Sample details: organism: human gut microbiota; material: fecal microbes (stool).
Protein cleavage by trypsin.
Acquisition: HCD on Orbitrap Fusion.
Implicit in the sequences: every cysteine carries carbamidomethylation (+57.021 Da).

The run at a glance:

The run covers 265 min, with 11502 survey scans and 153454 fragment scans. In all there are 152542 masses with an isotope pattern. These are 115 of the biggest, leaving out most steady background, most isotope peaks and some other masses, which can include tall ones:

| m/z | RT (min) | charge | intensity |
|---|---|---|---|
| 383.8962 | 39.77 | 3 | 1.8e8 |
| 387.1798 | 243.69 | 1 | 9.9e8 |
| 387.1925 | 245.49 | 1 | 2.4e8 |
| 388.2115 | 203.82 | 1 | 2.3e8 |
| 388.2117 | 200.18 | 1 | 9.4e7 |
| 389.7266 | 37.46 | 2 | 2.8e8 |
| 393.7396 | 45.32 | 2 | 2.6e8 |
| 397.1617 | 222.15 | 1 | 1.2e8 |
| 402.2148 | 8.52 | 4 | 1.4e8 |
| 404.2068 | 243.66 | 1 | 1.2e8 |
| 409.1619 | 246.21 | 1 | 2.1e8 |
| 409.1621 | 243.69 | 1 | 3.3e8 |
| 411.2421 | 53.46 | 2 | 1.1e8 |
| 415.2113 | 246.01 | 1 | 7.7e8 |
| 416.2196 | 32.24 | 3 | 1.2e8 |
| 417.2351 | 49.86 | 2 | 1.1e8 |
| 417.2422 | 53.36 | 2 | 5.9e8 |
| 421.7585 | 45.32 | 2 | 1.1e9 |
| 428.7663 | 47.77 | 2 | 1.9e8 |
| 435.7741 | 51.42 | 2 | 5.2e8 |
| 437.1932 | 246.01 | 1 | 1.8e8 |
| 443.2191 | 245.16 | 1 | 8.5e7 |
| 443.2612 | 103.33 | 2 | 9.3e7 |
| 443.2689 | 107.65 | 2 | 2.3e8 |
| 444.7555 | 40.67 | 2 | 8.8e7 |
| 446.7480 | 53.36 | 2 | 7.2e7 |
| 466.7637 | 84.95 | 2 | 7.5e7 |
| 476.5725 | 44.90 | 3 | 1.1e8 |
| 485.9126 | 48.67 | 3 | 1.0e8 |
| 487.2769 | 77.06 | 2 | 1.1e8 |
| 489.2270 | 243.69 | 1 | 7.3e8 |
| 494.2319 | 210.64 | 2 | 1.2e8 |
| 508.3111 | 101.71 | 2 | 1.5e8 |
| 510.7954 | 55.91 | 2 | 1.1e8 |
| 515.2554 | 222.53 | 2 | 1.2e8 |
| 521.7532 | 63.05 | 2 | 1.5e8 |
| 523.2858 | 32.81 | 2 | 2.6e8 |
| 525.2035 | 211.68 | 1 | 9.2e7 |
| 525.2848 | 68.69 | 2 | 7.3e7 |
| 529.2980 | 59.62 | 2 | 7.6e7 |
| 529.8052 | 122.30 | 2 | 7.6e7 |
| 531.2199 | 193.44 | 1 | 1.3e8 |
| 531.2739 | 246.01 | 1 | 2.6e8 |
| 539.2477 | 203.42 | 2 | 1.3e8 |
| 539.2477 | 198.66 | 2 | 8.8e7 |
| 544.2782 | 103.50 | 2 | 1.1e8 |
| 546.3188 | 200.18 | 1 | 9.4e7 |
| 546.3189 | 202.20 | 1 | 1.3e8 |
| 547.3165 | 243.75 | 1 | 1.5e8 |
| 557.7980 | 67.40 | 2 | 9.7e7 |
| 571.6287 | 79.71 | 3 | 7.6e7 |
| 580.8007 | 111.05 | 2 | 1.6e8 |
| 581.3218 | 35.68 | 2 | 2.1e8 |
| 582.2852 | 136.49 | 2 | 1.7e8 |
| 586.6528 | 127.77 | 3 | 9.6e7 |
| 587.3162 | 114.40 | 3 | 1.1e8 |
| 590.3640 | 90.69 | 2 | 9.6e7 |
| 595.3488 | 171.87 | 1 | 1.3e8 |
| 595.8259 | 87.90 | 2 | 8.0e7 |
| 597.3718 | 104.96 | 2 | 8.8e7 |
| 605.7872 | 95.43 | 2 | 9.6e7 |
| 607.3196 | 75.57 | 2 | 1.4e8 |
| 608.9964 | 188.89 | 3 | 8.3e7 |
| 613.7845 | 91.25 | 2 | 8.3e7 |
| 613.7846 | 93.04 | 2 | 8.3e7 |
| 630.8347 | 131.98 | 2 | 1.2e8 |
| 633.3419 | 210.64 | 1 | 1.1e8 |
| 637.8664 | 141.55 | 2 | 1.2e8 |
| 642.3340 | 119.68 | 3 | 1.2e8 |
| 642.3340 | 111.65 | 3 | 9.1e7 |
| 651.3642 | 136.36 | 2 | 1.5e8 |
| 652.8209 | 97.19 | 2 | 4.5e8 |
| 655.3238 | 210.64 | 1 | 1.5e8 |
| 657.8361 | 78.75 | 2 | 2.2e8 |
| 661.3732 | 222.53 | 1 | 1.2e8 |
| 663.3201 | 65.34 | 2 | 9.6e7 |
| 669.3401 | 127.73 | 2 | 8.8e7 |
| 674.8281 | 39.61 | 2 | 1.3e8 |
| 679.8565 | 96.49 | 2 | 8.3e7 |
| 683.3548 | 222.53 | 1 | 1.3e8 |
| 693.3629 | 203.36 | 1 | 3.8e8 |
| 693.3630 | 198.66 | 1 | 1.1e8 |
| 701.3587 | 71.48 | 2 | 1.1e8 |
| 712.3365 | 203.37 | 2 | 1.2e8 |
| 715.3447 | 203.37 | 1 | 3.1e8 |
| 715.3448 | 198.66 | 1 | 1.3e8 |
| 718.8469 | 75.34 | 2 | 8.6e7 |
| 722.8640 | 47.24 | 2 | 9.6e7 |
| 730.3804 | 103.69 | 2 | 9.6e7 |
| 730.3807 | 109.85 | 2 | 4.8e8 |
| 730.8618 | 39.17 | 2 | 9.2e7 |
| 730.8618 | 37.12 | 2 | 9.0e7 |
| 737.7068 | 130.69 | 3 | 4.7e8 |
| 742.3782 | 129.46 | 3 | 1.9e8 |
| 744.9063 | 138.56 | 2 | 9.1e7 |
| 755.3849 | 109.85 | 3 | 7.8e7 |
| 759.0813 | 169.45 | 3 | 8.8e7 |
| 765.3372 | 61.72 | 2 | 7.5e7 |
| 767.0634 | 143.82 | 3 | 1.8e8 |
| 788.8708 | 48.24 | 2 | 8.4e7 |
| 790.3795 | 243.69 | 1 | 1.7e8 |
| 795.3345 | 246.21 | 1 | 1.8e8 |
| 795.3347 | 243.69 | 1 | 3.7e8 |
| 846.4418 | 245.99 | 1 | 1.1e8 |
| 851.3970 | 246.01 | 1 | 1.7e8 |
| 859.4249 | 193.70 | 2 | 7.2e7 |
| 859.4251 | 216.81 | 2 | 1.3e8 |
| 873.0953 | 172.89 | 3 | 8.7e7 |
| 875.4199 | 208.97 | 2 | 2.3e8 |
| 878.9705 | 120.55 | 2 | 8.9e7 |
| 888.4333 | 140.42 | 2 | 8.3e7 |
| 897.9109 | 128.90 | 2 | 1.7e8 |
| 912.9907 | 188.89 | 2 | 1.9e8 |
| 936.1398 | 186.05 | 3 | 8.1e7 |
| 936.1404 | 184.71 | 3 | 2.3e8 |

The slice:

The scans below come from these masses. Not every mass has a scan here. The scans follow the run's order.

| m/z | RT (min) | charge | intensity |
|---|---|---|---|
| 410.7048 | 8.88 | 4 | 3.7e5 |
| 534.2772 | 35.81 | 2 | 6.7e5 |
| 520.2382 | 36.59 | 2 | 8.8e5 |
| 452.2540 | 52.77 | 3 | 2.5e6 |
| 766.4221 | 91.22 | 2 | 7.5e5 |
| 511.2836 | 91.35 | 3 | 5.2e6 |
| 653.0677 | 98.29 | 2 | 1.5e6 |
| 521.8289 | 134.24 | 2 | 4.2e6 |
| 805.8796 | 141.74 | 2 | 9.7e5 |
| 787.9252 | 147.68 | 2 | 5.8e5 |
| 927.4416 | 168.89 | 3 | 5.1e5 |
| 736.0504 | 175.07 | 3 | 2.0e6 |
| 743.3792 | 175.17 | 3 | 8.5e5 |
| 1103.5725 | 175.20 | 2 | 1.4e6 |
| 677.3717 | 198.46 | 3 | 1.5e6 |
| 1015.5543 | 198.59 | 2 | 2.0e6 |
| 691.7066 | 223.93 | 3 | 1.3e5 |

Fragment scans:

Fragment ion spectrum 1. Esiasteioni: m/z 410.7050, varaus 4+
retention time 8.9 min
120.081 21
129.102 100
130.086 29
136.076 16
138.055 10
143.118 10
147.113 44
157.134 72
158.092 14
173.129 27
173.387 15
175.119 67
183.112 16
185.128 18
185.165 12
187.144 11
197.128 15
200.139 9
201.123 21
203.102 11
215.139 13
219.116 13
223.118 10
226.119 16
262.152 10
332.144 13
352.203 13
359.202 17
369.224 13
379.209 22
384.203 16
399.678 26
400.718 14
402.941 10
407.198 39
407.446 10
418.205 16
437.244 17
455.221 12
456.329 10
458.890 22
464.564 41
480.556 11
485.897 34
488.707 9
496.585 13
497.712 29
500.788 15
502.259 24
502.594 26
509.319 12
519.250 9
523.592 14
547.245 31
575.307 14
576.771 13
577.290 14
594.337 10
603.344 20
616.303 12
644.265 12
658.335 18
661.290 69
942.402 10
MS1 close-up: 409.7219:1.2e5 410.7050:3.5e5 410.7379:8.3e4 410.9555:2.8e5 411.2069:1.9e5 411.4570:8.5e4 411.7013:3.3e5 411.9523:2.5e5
Fragment annotation: no ion series assigned
Candidate peptides: no reliable match

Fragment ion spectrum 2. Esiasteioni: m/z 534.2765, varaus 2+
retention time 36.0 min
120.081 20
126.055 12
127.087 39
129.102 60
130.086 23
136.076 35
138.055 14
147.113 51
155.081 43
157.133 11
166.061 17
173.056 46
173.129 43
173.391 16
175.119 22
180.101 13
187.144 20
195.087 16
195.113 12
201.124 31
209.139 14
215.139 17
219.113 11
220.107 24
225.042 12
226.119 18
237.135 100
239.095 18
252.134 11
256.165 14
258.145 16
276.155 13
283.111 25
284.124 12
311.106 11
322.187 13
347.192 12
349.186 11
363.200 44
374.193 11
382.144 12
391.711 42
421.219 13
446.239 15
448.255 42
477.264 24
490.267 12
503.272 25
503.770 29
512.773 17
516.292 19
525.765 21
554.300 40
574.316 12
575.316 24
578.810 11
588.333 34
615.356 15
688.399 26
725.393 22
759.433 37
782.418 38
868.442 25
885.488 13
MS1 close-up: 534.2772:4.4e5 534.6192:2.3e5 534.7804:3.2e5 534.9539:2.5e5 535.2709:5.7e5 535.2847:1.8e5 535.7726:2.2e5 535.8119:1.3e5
Fragment annotation: 147.11 y1 +K; 276.16 y2 +E; 347.19 y3 +A; 588.33 y6 +GAL; 725.39 y7 +H; 363.20 y7++; 782.42 y8 +G; 391.71 y8++; 448.26 y9++ +I; 173.06 b1 +(carb)-E; 129.10 y1-H2O; 130.09 y1-NH3; 258.15 a2; 525.77 precursor-NH3++; 256.17 int(ALA)
Candidate peptides:
- (carb)-EIGHGALAEK - high, 90%

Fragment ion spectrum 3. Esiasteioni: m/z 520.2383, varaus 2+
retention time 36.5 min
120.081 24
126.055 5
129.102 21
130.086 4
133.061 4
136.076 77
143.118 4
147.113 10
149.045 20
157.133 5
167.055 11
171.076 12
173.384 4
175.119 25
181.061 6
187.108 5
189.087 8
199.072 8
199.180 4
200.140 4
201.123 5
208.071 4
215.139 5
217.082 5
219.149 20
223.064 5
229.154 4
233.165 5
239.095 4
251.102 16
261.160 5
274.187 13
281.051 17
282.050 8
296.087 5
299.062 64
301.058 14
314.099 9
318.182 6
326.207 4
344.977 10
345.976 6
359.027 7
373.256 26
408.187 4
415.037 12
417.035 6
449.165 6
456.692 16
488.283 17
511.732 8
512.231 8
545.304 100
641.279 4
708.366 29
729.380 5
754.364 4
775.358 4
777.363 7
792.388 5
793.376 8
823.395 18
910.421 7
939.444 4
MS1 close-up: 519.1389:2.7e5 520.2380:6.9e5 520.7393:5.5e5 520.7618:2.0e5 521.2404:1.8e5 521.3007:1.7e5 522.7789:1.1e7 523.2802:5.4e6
Fragment annotation: 175.12 y1 +R; 274.19 y2 +V; 373.26 y3 +V; 488.28 y4 +D; 545.30 y5 +G; 708.37 y6 +Y; 823.40 y7 +D; 910.42 y8 +S; 217.08 b2 +ES; 199.07 b2-H2O; 314.10 b3-H2O; 189.09 a2; 136.08 Imm-Y
Candidate peptides:
- ESDYGDVVR - very high, 99%

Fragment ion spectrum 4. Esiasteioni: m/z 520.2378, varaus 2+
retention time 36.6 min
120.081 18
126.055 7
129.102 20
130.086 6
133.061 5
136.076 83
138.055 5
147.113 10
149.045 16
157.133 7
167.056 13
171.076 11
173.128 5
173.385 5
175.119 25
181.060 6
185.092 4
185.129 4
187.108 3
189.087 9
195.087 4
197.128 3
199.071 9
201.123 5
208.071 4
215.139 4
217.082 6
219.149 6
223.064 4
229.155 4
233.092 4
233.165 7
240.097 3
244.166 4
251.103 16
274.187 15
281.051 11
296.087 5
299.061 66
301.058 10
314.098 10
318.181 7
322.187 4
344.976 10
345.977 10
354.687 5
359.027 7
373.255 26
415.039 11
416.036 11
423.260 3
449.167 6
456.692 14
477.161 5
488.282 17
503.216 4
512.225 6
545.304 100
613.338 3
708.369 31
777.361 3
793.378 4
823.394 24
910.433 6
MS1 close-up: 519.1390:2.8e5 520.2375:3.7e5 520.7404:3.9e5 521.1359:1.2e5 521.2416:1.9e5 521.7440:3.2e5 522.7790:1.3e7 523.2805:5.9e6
Same precursor as scan 3 and at about the same time. The peaks in common include scan 3's y1, y2, y3, y4, y5, y6, y7 and y8.
Fragment annotation: 175.12 y1 +R; 274.19 y2 +V; 373.26 y3 +V; 488.28 y4 +D; 545.30 y5 +G; 708.37 y6 +Y; 354.69 y6++; 823.39 y7 +D; 910.43 y8 +S; 217.08 b2 +ES; 199.07 b2-H2O; 314.10 b3-H2O; 477.16 b4-H2O; 189.09 a2; 136.08 Imm-Y
Candidate peptides:
- ESDYGDVVR - very high, 99%

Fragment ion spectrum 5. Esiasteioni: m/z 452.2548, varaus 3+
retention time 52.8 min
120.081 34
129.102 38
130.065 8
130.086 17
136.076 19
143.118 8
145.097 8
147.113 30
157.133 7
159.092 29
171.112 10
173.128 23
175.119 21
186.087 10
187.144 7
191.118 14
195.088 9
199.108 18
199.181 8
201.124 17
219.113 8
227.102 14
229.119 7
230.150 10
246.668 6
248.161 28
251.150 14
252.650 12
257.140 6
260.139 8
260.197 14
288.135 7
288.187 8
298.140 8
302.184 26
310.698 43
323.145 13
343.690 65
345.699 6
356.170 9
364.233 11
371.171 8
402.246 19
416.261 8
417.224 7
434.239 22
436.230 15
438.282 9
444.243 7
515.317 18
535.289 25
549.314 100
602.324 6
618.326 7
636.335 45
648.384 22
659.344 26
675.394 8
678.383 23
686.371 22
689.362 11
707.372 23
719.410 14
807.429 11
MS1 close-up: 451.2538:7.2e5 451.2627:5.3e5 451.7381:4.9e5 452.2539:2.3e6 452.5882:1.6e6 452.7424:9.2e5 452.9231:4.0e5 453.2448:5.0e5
Fragment annotation: 147.11 y1 +K; 248.16 y2 +T; 434.24 y3 +W; 535.29 y4 +T; 636.34 y5 +T; 707.37 y6 +A; 364.23 b3 +LLH; 549.31 b5 +GQ; 648.38 b6 +V; 129.10 y1-H2O; 130.09 y1-NH3; 230.15 y2-H2O; 618.33 y5-H2O; 689.36 y6-H2O; 199.18 a2; 323.15 int(HGQ); 436.23 int(LHGQ); 159.09 Imm-W
Candidate peptides:
- LLHGQVATTWTK - very high, 99%

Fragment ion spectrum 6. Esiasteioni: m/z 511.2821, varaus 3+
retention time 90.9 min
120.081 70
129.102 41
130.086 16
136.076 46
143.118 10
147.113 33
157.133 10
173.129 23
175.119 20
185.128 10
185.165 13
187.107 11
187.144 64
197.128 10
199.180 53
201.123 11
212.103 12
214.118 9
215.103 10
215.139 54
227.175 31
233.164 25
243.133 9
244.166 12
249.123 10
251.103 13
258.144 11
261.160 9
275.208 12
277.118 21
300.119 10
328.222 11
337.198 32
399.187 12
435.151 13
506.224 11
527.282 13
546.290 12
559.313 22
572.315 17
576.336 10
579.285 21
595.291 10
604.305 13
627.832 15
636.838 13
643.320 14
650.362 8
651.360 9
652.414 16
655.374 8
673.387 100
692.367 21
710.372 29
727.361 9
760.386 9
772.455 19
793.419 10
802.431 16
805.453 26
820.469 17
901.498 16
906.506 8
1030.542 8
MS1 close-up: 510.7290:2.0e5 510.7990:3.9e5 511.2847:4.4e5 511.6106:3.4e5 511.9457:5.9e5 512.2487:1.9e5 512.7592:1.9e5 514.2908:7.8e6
Fragment annotation: 147.11 y1 +K; 275.21 y2 +K; 576.34 y5 +SDV; 673.39 y6 +P; 337.20 y6++; 772.46 y7 +V; 546.29 y10++ +DGF; 227.18 b2 +IL; 760.39 b7; 129.10 y1-H2O; 130.09 y1-NH3; 559.31 y5-NH3; 655.37 y6-H2O; 595.29 y11-NH3++; 199.18 a2; 300.12 int(PSD); 399.19 int(VPSD); 435.15 int(DDGF); 527.28 int(PSDVK); 120.08 Imm-F
Candidate peptides:
- ILVDDGFVPSDVKK - very high, 99%

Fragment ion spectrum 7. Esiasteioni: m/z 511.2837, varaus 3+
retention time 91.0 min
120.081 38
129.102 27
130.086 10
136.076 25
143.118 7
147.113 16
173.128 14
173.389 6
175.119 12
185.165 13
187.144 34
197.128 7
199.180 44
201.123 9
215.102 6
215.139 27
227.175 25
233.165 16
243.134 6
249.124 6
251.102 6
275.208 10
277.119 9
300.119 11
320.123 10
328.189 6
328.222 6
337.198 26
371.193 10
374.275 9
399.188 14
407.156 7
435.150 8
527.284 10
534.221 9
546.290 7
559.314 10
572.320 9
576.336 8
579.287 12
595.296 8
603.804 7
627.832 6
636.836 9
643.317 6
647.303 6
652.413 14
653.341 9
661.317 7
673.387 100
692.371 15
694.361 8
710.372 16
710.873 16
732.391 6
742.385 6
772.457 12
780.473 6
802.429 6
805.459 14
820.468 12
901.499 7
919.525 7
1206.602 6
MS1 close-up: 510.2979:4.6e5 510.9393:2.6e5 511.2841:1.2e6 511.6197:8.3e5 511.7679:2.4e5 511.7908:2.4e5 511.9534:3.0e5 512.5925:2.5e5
Same precursor as scan 6 and at about the same time. The peaks in common include scan 6's b2, y1, y2, y5, y6, y6++, y7 and y10++.
Fragment annotation: 147.11 y1 +K; 275.21 y2 +K; 374.28 y3 +V; 576.34 y5 +SD; 673.39 y6 +P; 337.20 y6++; 772.46 y7 +V; 919.53 y8 +F; 546.29 y10++ +DG; 1206.60 y11 +D; 603.80 y11++; 653.34 y12++ +V; 227.18 b2 +IL; 129.10 y1-H2O; 130.09 y1-NH3; 559.31 y5-NH3; 328.19 y6-H2O++; 595.30 y11-NH3++; 742.39 b7-H2O; 199.18 a2; 197.13 int(VP); 215.10 int(VD); 300.12 int(PSD); 320.12 int(DGF); 399.19 int(VPSD); 435.15 int(DDGF); 527.28 int(PSDVK); 120.08 Imm-F
Candidate peptides:
- ILVDDGFVPSDVKK - very high, 99%

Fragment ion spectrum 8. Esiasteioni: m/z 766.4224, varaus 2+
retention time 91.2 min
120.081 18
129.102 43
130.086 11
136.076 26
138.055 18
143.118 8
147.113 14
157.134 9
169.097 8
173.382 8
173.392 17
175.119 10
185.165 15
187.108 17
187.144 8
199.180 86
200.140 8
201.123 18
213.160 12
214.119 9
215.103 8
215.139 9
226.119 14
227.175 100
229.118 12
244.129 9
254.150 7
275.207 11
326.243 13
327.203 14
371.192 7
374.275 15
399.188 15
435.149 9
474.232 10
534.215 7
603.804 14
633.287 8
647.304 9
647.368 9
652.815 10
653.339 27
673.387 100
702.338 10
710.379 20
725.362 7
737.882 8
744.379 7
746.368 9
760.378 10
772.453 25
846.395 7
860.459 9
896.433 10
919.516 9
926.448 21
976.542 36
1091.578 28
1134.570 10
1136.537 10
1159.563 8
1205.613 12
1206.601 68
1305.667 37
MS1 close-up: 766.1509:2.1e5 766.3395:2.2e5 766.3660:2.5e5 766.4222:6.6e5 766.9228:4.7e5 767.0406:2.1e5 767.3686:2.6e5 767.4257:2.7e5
The same neutral mass as scan 7, at another charge and at about the same time. Shared peaks include that scan's y2, y3, y6, y7, y8, y11, y11++ and y12++.
Fragment annotation: 147.11 y1 +K; 275.21 y2 +K; 374.28 y3 +V; 673.39 y6 +PSD; 772.45 y7 +V; 919.52 y8 +F; 976.54 y9 +G; 1091.58 y10 +D; 1206.60 y11 +D; 603.80 y11++; 1305.67 y12 +V; 653.34 y12++; 227.18 b2 +IL; 326.24 b3 +V; 760.38 b7; 129.10 y1-H2O; 130.09 y1-NH3; 199.18 a2; 185.17 int(LV-CO); 187.11 int(VD-CO); 213.16 int(LV); 215.10 int(VD); 399.19 int(VPSD); 435.15 int(DDGF); 120.08 Imm-F
Candidate peptides:
- ILVDDGFVPSDVKK - very high, 99%

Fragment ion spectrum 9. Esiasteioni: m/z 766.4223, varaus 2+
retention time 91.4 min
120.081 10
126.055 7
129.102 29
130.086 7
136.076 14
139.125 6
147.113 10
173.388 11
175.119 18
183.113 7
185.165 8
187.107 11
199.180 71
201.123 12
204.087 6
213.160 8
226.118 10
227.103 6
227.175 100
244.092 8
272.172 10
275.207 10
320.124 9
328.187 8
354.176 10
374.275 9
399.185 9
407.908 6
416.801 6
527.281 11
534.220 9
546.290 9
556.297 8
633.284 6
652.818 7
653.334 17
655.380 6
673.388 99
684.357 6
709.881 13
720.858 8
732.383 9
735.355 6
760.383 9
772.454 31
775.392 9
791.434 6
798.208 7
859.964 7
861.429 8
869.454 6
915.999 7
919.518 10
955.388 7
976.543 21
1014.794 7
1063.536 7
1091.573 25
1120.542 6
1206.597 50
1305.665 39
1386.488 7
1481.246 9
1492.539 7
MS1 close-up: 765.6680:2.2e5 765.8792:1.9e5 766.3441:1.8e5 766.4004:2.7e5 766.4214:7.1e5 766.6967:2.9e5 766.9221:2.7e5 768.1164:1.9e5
The same precursor as scan 8 and at about the same time. Recurring here: scan 8's y6, y7, y8, y9, y10, y11, y12 and y12++.
Fragment annotation: 147.11 y1 +K; 275.21 y2 +K; 374.28 y3 +V; 673.39 y6 +PSD; 772.45 y7 +V; 919.52 y8 +F; 976.54 y9 +G; 1091.57 y10 +D; 546.29 y10++; 1206.60 y11 +D; 1305.67 y12 +V; 653.33 y12++; 709.88 y13++ +L; 227.18 b2 +IL; 556.30 b5 +VDD; 760.38 b7 +GF; 129.10 y1-H2O; 130.09 y1-NH3; 655.38 y6-H2O; 684.36 b13-H2O++; 199.18 a2; 185.17 int(LV-CO); 213.16 int(LV); 320.12 int(DGF); 328.19 int(LVD); 399.19 int(VPSD); 527.28 int(PSDVK); 120.08 Imm-F
Candidate peptides:
- ILVDDGFVPSDVKK - very high, 99%

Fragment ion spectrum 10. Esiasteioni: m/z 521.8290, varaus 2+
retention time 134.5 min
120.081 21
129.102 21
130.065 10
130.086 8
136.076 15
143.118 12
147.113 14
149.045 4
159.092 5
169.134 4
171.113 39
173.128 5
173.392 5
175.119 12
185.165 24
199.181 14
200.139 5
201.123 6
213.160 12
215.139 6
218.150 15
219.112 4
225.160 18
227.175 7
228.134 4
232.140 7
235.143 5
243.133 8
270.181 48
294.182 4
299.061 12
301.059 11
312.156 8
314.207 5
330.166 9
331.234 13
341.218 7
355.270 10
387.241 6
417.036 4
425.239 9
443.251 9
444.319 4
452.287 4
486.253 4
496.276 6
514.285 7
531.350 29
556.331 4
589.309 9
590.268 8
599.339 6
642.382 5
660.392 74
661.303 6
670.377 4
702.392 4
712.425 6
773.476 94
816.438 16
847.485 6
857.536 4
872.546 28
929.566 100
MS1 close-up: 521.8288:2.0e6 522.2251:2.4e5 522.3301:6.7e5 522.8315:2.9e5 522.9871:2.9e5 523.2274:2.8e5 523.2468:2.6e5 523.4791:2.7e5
Fragment annotation: 147.11 y1 +K; 218.15 y2 +A; 331.23 y3 +L; 444.32 y4 +L; 531.35 y5 +S; 660.39 y6 +E; 773.48 y7 +I; 387.24 y7++; 872.55 y8 +V; 929.57 y9 +G; 171.11 b2 +IG; 270.18 b3 +V; 599.34 b6 +IES; 712.43 b7 +L; 129.10 y1-H2O; 130.09 y1-NH3; 200.14 y2-H2O; 201.12 y2-NH3; 314.21 y3-NH3; 642.38 y6-H2O; 143.12 a2; 185.17 int(VI-CO); 199.18 int(LL-CO); 213.16 int(VI); 215.14 int(IE-CO); 227.18 int(LL); 243.13 int(IE); 312.16 int(IES-H2O); 330.17 int(IES); 443.25 int(IESL)
Candidate peptides:
- IGVIESLLAK - very high, 99%

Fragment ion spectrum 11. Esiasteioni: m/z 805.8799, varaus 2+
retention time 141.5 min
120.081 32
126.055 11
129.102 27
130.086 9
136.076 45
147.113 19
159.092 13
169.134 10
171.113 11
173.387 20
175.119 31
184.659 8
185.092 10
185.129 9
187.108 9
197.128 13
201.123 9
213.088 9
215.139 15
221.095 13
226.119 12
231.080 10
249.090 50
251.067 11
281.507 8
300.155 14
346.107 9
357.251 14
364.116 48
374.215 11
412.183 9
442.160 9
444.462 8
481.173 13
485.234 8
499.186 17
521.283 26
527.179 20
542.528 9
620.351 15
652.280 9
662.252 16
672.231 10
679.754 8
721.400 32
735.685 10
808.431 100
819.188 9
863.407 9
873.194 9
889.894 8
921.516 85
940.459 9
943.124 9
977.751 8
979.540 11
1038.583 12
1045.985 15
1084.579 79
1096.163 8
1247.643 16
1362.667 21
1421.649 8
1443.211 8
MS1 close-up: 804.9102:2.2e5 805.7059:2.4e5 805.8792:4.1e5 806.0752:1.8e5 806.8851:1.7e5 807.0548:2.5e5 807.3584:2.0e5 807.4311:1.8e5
Fragment annotation: 175.12 y1 +R; 374.22 y3 +QA; 521.28 y4 +F; 620.35 y5 +V; 721.40 y6 +T; 808.43 y7 +S; 921.52 y8 +I; 1084.58 y9 +Y; 1247.64 y10 +Y; 1362.67 y11 +D; 249.09 b2 +M(ox)T; 364.12 b3 +D; 527.18 b4 +Y; 185.09 b2-CH4SO; 231.08 b2-H2O; 346.11 b3-H2O; 672.23 b5-H2O; 221.10 a2; 499.19 a4; 201.12 int(IS); 442.16 int(DYY); 120.08 Imm-F; 136.08 Imm-Y
Candidate peptides:
- M(ox)TDYYISTVFQAR - low, 50%
- M(ox)TDYYLSTVFQAR - low, 50%
Leucine and isoleucine cannot be told apart here.

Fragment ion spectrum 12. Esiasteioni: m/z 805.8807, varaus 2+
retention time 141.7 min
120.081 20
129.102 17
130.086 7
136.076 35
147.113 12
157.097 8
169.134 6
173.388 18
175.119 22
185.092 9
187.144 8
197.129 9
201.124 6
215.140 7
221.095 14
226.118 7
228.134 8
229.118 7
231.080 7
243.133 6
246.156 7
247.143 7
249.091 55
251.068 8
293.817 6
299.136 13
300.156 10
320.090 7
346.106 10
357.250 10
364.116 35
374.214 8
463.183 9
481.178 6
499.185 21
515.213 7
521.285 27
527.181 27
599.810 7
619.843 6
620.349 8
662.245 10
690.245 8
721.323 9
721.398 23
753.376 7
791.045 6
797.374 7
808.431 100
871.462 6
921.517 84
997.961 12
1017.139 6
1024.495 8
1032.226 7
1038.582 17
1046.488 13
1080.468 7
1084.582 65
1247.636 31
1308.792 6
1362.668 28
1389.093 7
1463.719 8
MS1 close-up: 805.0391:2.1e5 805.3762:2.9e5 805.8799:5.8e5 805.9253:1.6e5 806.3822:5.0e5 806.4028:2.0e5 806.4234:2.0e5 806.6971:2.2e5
Fragment annotation: 175.12 y1 +R; 246.16 y2 +A; 374.21 y3 +Q; 521.29 y4 +F; 620.35 y5 +V; 721.40 y6 +T; 808.43 y7 +S; 921.52 y8 +I; 1084.58 y9 +Y; 1247.64 y10 +Y; 1362.67 y11 +D; 1463.72 y12 +T; 249.09 b2 +M(ox)T; 364.12 b3 +D; 527.18 b4 +Y; 690.25 b5 +Y; 185.09 b2-CH4SO; 231.08 b2-H2O; 346.11 b3-H2O; 463.18 b4-CH4SO; 221.10 a2; 499.19 a4; 662.25 a5; 797.37 precursor-NH3++; 201.12 int(IS); 247.14 int(VF); 120.08 Imm-F; 136.08 Imm-Y
Candidate peptides:
- M(ox)TDYYISTVFQAR - low, 50%
- M(ox)TDYYLSTVFQAR - low, 50%
Leucine and isoleucine cannot be told apart here.

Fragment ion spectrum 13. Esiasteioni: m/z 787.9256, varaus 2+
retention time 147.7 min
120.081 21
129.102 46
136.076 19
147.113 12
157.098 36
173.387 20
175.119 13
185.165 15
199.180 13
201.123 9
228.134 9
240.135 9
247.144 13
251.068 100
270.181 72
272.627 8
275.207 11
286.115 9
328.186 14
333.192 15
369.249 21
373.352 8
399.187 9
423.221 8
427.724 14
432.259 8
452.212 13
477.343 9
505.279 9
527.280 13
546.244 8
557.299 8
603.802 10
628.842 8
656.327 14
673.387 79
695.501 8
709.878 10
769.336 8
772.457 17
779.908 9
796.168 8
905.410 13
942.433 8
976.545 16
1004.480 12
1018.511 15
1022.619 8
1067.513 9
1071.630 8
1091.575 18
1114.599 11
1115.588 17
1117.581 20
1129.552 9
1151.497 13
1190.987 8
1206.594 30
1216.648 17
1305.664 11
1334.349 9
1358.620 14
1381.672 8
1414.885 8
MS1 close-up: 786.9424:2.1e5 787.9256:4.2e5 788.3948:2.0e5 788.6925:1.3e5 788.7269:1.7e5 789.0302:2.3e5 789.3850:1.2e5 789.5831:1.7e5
Relative to scan 8, the neutral mass is about 43.01 Da heavier. Shared peaks include that scan's y2, y6, y7, y9, y10, y11, y11++ and y12. Shifted by that mass: that scan's b2 to 270.18, b3 to 369.25.
Fragment annotation: 147.11 y1 +K; 275.21 y2 +K; 673.39 y6; 772.46 y7 +V; 976.55 y9 +GF; 1091.58 y10 +D; 1206.59 y11 +D; 603.80 y11++; 1305.66 y12 +V; 709.88 y13++ +L; 157.10 b1 +(carb)-I; 270.18 b2 +L; 369.25 b3 +V; 656.33 b6 +DDG; 129.10 a1; 247.14 int(FV); 328.19 int(LVD); 399.19 int(VPSD); 527.28 int(PSDVK); 120.08 Imm-F
Candidate peptides:
- (carb)-ILVDDGFVPSDVKK - high, 90%

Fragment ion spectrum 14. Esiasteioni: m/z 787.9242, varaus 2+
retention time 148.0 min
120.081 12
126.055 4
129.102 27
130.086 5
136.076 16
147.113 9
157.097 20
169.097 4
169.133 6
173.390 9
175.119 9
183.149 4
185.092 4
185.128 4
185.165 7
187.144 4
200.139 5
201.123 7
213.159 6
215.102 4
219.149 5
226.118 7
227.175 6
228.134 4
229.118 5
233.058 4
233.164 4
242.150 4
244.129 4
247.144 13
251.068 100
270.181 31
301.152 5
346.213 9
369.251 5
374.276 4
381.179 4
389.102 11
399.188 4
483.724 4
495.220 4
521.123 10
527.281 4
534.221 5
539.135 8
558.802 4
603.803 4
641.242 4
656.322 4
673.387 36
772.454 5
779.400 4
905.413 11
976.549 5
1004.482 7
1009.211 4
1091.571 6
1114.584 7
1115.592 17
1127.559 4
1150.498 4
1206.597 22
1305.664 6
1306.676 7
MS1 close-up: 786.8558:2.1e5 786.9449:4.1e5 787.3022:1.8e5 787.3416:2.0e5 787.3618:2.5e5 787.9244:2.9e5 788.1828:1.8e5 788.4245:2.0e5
The same precursor as scan 13 and at about the same time. Recurring here: that scan's y1, y6, y7, y9, y10, y11, y11++ and y12.
Fragment annotation: 147.11 y1 +K; 374.28 y3 +VK; 673.39 y6 +PSD; 772.45 y7 +V; 976.55 y9 +GF; 1091.57 y10 +D; 1206.60 y11 +D; 603.80 y11++; 1305.66 y12 +V; 157.10 b1 +(carb)-I; 270.18 b2 +L; 369.25 b3 +V; 656.32 b6 +DDG; 130.09 y1-NH3; 129.10 a1; 399.19 int(VPSD); 527.28 int(PSDVK); 120.08 Imm-F; 1306.68 y12 isotope
Candidate peptides:
- (carb)-ILVDDGFVPSDVKK - high, 90%

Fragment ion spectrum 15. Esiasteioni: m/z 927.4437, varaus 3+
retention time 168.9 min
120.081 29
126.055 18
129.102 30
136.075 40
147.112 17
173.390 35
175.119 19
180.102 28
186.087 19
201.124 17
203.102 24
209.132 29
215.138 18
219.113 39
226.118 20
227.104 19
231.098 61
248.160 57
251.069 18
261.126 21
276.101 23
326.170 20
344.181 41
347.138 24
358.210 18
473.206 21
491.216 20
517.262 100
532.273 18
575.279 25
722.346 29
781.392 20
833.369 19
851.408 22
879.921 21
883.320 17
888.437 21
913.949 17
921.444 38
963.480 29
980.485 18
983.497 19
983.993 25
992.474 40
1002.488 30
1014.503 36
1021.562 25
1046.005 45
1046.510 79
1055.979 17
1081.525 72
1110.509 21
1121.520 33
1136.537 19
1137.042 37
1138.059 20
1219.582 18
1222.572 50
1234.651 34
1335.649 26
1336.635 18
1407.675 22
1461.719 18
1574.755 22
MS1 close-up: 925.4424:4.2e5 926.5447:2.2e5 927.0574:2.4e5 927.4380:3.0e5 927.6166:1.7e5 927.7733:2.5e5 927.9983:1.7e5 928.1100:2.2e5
Fragment annotation: 147.11 y1 +K; 248.16 y2 +T; 517.26 y5 +PGD; 963.48 y9; 1110.51 y10 +M(ox); 1461.72 y13 +THL; 888.44 y16++ +QSV; 1002.49 y18++ +LD; 1046.01 y19++ +S; 1081.53 y20++ +A; 231.10 b2 +TE; 344.18 b3 +L; 491.22 b4 +M(ox); 129.10 y1-H2O; 1046.51 y10-CH4SO; 722.35 y13-H2O++; 879.92 y16-NH3++; 1136.54 y21-H2O++; 1137.04 y21-NH3++; 326.17 b3-H2O; 473.21 b4-H2O; 203.10 a2; 921.44 precursor-H2O+++; 201.12 int(SL); 227.10 int(EP); 261.13 int(LM(ox)); 276.10 int(M(ox)Q); 347.14 int(M(ox)QA); 120.08 Imm-F
Candidate peptides:
- TELM(ox)QASLDQSVTHLM(ox)GLFEPGDTK - very high, 99%

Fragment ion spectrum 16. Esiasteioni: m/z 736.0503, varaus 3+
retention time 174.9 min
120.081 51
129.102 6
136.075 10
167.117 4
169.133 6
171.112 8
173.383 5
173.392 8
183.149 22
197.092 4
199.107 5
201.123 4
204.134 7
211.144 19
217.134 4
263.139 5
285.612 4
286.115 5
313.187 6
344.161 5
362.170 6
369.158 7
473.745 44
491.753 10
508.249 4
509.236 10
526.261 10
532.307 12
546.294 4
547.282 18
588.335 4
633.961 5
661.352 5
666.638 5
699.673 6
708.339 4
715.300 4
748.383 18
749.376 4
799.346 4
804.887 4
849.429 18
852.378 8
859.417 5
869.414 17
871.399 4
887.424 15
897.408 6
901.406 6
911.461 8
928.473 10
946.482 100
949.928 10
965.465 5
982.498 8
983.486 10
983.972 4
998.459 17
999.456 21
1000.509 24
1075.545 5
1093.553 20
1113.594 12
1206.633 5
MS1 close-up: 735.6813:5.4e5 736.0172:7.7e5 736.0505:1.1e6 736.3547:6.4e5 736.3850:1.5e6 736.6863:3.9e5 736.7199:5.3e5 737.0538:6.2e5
Fragment annotation: 204.13 y2 +GK; 532.31 y6; 661.35 y7 +E; 748.38 y8 +S; 849.43 y9 +T; 946.48 y10 +P; 473.75 y10++; 1093.55 y11 +F; 547.28 y11++; 1206.63 y12 +L; 526.26 b6; 887.42 b9 +PYT; 1000.51 b10 +L; 1113.59 b11 +L; 129.10 y1-H2O; 201.12 y4-NH3++; 928.47 y10-H2O; 1075.55 y11-H2O; 508.25 b6-H2O; 509.24 b6-NH3; 869.41 b9-H2O; 982.50 b10-H2O; 983.49 b10-NH3; 171.11 int(GL); 199.11 int(PT); 344.16 int(PYT-H2O); 362.17 int(PYT); 588.34 int(PYTLL); 120.08 Imm-F; 136.08 Imm-Y
Candidate peptides:
- SGPVNAPYTLLFPTSEGGLTGK - high, 90%

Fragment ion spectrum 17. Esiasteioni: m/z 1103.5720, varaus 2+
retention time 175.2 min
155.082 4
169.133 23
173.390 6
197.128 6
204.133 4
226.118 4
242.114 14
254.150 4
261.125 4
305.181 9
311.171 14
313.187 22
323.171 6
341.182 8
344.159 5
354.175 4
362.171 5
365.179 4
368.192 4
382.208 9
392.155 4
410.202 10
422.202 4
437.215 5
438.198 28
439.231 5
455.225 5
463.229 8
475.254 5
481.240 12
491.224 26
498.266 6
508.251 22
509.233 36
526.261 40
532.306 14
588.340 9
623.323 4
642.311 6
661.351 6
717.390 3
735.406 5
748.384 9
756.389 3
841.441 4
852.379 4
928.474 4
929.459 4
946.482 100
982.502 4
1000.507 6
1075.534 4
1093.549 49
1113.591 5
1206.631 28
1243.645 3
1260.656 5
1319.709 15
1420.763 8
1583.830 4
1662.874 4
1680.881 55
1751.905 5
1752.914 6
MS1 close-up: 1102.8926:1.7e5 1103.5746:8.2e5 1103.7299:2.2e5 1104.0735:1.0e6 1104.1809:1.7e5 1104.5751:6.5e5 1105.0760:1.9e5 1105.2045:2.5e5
Same neutral mass as scan 16, in a different charge state and at about the same time. The peaks in common include scan 16's b11, y2, y6, y7, y8, y10, y11 and y12.
Fragment annotation: 204.13 y2 +GK; 305.18 y3 +T; 532.31 y6 +GGL; 661.35 y7 +E; 748.38 y8 +S; 946.48 y10 +PT; 1093.55 y11 +F; 1206.63 y12 +L; 1319.71 y13 +L; 1420.76 y14 +T; 1583.83 y15 +Y; 1680.88 y16 +P; 1751.91 y17 +A; 242.11 b3 +SGP; 341.18 b4 +V; 455.23 b5 +N; 526.26 b6 +A; 1000.51 b10; 1113.59 b11 +L; 1260.66 b12 +F; 928.47 y10-H2O; 929.46 y10-NH3; 1075.53 y11-H2O; 1662.87 y16-H2O; 323.17 b4-H2O; 437.22 b5-H2O; 438.20 b5-NH3; 508.25 b6-H2O; 509.23 b6-NH3; 982.50 b10-H2O; 1243.65 b12-NH3; 313.19 a4; 498.27 a6; 155.08 int(GP); 169.13 int(PV-CO); 197.13 int(PV); 254.15 int(GPV); 261.13 int(PY); 311.17 int(PVN); 344.16 int(PYT-H2O); 362.17 int(PYT); 368.19 int(GPVN); 382.21 int(PVNA); 475.25 int(PYTL); 588.34 int(PYTLL); 735.41 int(PYTLLF); 1752.91 y17 isotope
Candidate peptides:
- SGPVNAPYTLLFPTSEGGLTGK - very high, 99%

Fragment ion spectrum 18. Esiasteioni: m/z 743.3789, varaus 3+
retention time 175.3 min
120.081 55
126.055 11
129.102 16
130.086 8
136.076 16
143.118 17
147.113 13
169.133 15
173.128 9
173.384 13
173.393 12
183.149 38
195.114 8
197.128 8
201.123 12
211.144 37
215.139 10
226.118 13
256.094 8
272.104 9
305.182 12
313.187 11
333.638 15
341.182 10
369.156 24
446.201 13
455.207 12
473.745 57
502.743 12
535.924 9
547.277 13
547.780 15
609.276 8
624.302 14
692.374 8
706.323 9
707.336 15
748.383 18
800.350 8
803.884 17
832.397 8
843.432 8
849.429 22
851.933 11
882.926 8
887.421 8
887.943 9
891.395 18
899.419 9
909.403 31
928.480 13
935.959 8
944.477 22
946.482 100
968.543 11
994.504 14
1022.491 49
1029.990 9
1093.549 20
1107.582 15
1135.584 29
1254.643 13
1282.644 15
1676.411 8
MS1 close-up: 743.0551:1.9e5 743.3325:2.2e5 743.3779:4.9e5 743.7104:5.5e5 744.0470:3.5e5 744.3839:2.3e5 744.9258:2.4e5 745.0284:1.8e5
Fragment annotation: no ion series assigned
Candidate peptides: no confident match

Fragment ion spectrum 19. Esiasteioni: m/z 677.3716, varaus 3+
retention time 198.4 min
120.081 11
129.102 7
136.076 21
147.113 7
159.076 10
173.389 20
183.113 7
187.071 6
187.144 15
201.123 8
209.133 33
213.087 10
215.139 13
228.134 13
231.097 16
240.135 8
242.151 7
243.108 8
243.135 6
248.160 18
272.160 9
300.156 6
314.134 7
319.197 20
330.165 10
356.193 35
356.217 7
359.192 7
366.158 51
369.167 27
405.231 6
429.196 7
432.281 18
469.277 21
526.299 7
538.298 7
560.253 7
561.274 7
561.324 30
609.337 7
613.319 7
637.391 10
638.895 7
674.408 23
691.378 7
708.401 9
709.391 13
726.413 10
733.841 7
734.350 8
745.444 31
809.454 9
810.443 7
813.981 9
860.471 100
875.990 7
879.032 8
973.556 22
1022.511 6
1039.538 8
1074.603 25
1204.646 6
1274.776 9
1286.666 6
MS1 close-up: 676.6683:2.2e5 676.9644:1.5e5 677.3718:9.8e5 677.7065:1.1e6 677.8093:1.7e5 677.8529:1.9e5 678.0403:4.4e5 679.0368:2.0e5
Fragment annotation: 147.11 y1 +K; 248.16 y2 +T; 319.20 y3 +A; 432.28 y4 +L; 561.32 y5 +E; 674.41 y6 +I; 745.44 y7 +A; 860.47 y8 +D; 973.56 y9 +L; 1074.60 y10 +T; 228.13 b2 +LN; 356.19 b3 +Q; 469.28 b4 +I; 526.30 b5 +G; 726.41 b7 +TV; 129.10 y1-H2O; 272.16 y5-H2O++; 609.34 b6-H2O; 708.40 b7-H2O; 709.39 b7-NH3; 809.45 b8-H2O; 1039.54 b10-H2O; 159.08 int(GT); 183.11 int(TV-H2O); 187.07 int(DA); 187.14 int(TL-CO); 201.12 int(TV); 213.09 int(TE-H2O); 215.14 int(TL); 231.10 int(TE); 242.15 int(QI); 243.11 int(NQ); 243.14 int(IE); 300.16 int(LDA); 330.17 int(VTE); 356.22 int(IEL); 359.19 int(GTVT); 429.20 int(DAIE)
Candidate peptides:
- LNQIGTVTETLDAIELATK - very high, 99%

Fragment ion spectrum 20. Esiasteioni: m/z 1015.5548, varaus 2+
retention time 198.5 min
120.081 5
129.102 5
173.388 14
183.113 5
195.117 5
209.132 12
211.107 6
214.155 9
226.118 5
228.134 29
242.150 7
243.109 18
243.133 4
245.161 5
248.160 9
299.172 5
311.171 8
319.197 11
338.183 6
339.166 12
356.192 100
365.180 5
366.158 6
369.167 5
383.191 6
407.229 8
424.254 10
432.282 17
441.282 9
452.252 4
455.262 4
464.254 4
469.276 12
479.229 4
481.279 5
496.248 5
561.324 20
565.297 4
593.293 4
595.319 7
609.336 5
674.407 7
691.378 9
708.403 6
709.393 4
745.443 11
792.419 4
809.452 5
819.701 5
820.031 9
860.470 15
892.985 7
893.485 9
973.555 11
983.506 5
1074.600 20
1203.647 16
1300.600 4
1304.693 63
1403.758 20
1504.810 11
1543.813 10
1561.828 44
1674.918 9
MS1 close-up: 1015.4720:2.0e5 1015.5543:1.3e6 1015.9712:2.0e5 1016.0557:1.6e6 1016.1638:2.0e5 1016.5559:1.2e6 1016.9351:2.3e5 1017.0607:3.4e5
The same neutral mass as scan 19, in a different charge state and at about the same time. The peaks in common include that scan's y3, y4, y5, y6, y7, y8, y9 and y10.
Fragment annotation: 248.16 y2 +TK; 319.20 y3 +A; 432.28 y4 +L; 561.32 y5 +E; 674.41 y6 +I; 745.44 y7 +A; 860.47 y8 +D; 973.56 y9 +L; 1074.60 y10 +T; 1203.65 y11 +E; 1304.69 y12 +T; 1403.76 y13 +V; 1504.81 y14 +T; 1561.83 y15 +G; 1674.92 y16 +I; 228.13 b2 +LN; 356.19 b3 +Q; 469.28 b4 +I; 129.10 y1-H2O; 1543.81 y15-H2O; 892.99 y17-H2O++; 893.49 y17-NH3++; 211.11 b2-NH3; 338.18 b3-H2O; 339.17 b3-NH3; 452.25 b4-NH3; 609.34 b6-H2O; 708.40 b7-H2O; 709.39 b7-NH3; 809.45 b8-H2O; 441.28 a4; 214.16 int(QI-CO); 242.15 int(QI); 243.11 int(NQ); 243.13 int(IE); 299.17 int(QIG)
Candidate peptides:
- LNQIGTVTETLDAIELATK - very high, 99%

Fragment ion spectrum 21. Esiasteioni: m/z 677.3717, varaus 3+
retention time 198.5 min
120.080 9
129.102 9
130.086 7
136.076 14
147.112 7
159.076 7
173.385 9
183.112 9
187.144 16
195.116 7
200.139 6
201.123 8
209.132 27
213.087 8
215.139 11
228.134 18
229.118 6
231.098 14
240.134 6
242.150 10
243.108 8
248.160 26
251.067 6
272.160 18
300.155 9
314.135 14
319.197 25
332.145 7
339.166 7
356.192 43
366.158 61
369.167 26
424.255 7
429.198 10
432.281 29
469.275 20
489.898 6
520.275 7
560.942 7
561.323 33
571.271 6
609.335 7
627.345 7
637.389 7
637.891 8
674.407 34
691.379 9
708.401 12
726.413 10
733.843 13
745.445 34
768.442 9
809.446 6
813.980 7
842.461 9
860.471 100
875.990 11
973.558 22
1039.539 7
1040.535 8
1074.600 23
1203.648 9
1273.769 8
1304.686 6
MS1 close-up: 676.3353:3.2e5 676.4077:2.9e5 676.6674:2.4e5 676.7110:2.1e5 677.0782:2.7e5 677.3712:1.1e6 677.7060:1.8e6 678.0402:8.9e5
The same precursor as scan 19 and at about the same time. The peaks in common include that scan's y3, y4, y5, y6, y7, y8, y9 and y10.
Fragment annotation: 147.11 y1 +K; 248.16 y2 +T; 319.20 y3 +A; 432.28 y4 +L; 561.32 y5 +E; 674.41 y6 +I; 745.45 y7 +A; 860.47 y8 +D; 973.56 y9 +L; 1074.60 y10 +T; 1203.65 y11 +E; 1304.69 y12 +T; 228.13 b2 +LN; 356.19 b3 +Q; 469.28 b4 +I; 627.35 b6 +GT; 726.41 b7 +V; 129.10 y1-H2O; 130.09 y1-NH3; 272.16 y5-H2O++; 842.46 y8-H2O; 339.17 b3-NH3; 609.34 b6-H2O; 708.40 b7-H2O; 809.45 b8-H2O; 1039.54 b10-H2O; 200.14 a2; 159.08 int(GT); 183.11 int(TV-H2O); 187.14 int(TL-CO); 201.12 int(TV); 213.09 int(TE-H2O); 215.14 int(TL); 229.12 int(LD); 231.10 int(TE); 242.15 int(QI); 243.11 int(NQ); 300.16 int(LDA); 314.14 int(TET-H2O); 332.15 int(TET); 429.20 int(DAIE); 1040.54 b10-H2O isotope
Candidate peptides:
- LNQIGTVTETLDAIELATK - very high, 99%

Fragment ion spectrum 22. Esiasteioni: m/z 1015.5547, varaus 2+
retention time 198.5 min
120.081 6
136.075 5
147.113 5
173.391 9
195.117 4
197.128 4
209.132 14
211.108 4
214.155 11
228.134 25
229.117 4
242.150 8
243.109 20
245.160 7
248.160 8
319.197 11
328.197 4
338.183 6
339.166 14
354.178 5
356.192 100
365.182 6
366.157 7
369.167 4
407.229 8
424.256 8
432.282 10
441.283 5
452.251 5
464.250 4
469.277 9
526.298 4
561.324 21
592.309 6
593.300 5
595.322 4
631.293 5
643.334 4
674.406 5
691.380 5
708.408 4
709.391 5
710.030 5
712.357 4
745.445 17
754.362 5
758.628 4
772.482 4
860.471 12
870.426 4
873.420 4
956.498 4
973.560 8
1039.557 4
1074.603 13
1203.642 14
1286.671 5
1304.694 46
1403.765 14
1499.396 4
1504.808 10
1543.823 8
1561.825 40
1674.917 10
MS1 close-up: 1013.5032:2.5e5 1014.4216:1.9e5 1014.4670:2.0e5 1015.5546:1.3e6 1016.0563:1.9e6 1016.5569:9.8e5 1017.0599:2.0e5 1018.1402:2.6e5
The same precursor as scan 20 and at about the same time. The peaks in common include that scan's y9, y10, y11, y12, y13, y14, y15 and y16.
Fragment annotation: 147.11 y1 +K; 248.16 y2 +T; 319.20 y3 +A; 432.28 y4 +L; 561.32 y5 +E; 674.41 y6 +I; 745.45 y7 +A; 860.47 y8 +D; 973.56 y9 +L; 1074.60 y10 +T; 1203.64 y11 +E; 1304.69 y12 +T; 1403.77 y13 +V; 1504.81 y14 +T; 1561.83 y15 +G; 1674.92 y16 +I; 228.13 b2 +LN; 356.19 b3 +Q; 469.28 b4 +I; 526.30 b5 +G; 956.50 b9; 1286.67 y12-H2O; 1543.82 y15-H2O; 211.11 b2-NH3; 338.18 b3-H2O; 339.17 b3-NH3; 452.25 b4-NH3; 708.41 b7-H2O; 709.39 b7-NH3; 328.20 a3; 441.28 a4; 214.16 int(QI-CO); 229.12 int(LD); 242.15 int(QI); 243.11 int(NQ)
Candidate peptides:
- LNQIGTVTETLDAIELATK - very high, 99%

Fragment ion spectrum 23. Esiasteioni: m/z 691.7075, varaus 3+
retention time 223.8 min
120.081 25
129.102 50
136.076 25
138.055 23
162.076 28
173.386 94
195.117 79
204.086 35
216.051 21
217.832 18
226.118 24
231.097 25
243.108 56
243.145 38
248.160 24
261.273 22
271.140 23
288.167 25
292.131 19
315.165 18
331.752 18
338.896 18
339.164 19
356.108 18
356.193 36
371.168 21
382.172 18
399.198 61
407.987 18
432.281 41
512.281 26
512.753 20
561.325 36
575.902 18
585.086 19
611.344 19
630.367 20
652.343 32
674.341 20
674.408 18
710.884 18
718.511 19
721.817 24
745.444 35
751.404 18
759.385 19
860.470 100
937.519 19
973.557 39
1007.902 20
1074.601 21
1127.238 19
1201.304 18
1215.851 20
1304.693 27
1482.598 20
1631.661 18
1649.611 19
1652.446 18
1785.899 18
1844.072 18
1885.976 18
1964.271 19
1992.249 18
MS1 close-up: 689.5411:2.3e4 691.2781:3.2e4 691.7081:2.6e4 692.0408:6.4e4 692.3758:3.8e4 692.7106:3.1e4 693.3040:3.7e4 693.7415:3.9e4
Relative to scan 20, the neutral mass is about 43.01 Da heavier. Shared peaks include that scan's y4, y5, y6, y7, y8, y9, y10 and y12. Shifted by that mass: that scan's b2 to 271.14, b3 to 399.20, b4 to 512.28.
Fragment annotation: 248.16 y2 +TK; 432.28 y4 +LA; 561.33 y5 +E; 674.41 y6 +I; 745.44 y7 +A; 860.47 y8 +D; 973.56 y9 +L; 1074.60 y10 +T; 1304.69 y12 +TE; 271.14 b2 +(carb)-LN; 399.20 b3 +Q; 512.28 b4 +I; 382.17 b3-NH3; 652.34 b6-H2O; 751.40 b7-H2O; 129.10 a1; 243.15 a2; 356.19 int(NQI)
Candidate peptides:
- (carb)-LNQIGTVTETLDAIELATK - high, 85%

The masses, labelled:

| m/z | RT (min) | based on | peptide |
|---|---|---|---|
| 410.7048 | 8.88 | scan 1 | not assigned |
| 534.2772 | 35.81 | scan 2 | (carb)-EIGHGALAEK |
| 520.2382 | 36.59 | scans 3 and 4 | ESDYGDVVR |
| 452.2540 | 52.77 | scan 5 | LLHGQVATTWTK |
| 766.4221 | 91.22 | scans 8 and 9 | ILVDDGFVPSDVKK |
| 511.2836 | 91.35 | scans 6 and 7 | ILVDDGFVPSDVKK |
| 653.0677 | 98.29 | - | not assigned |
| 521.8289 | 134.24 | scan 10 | IGVIESLLAK |
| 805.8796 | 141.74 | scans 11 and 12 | M(ox)TDYYISTVFQAR (I or L uncertain) |
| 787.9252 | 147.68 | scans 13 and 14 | (carb)-ILVDDGFVPSDVKK |
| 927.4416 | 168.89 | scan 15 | TELM(ox)QASLDQSVTHLM(ox)GLFEPGDTK |
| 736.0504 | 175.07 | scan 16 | SGPVNAPYTLLFPTSEGGLTGK |
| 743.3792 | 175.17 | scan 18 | not assigned |
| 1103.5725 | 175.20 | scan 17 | SGPVNAPYTLLFPTSEGGLTGK |
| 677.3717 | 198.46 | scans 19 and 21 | LNQIGTVTETLDAIELATK |
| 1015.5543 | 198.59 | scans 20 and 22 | LNQIGTVTETLDAIELATK |
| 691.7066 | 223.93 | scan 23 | (carb)-LNQIGTVTETLDAIELATK |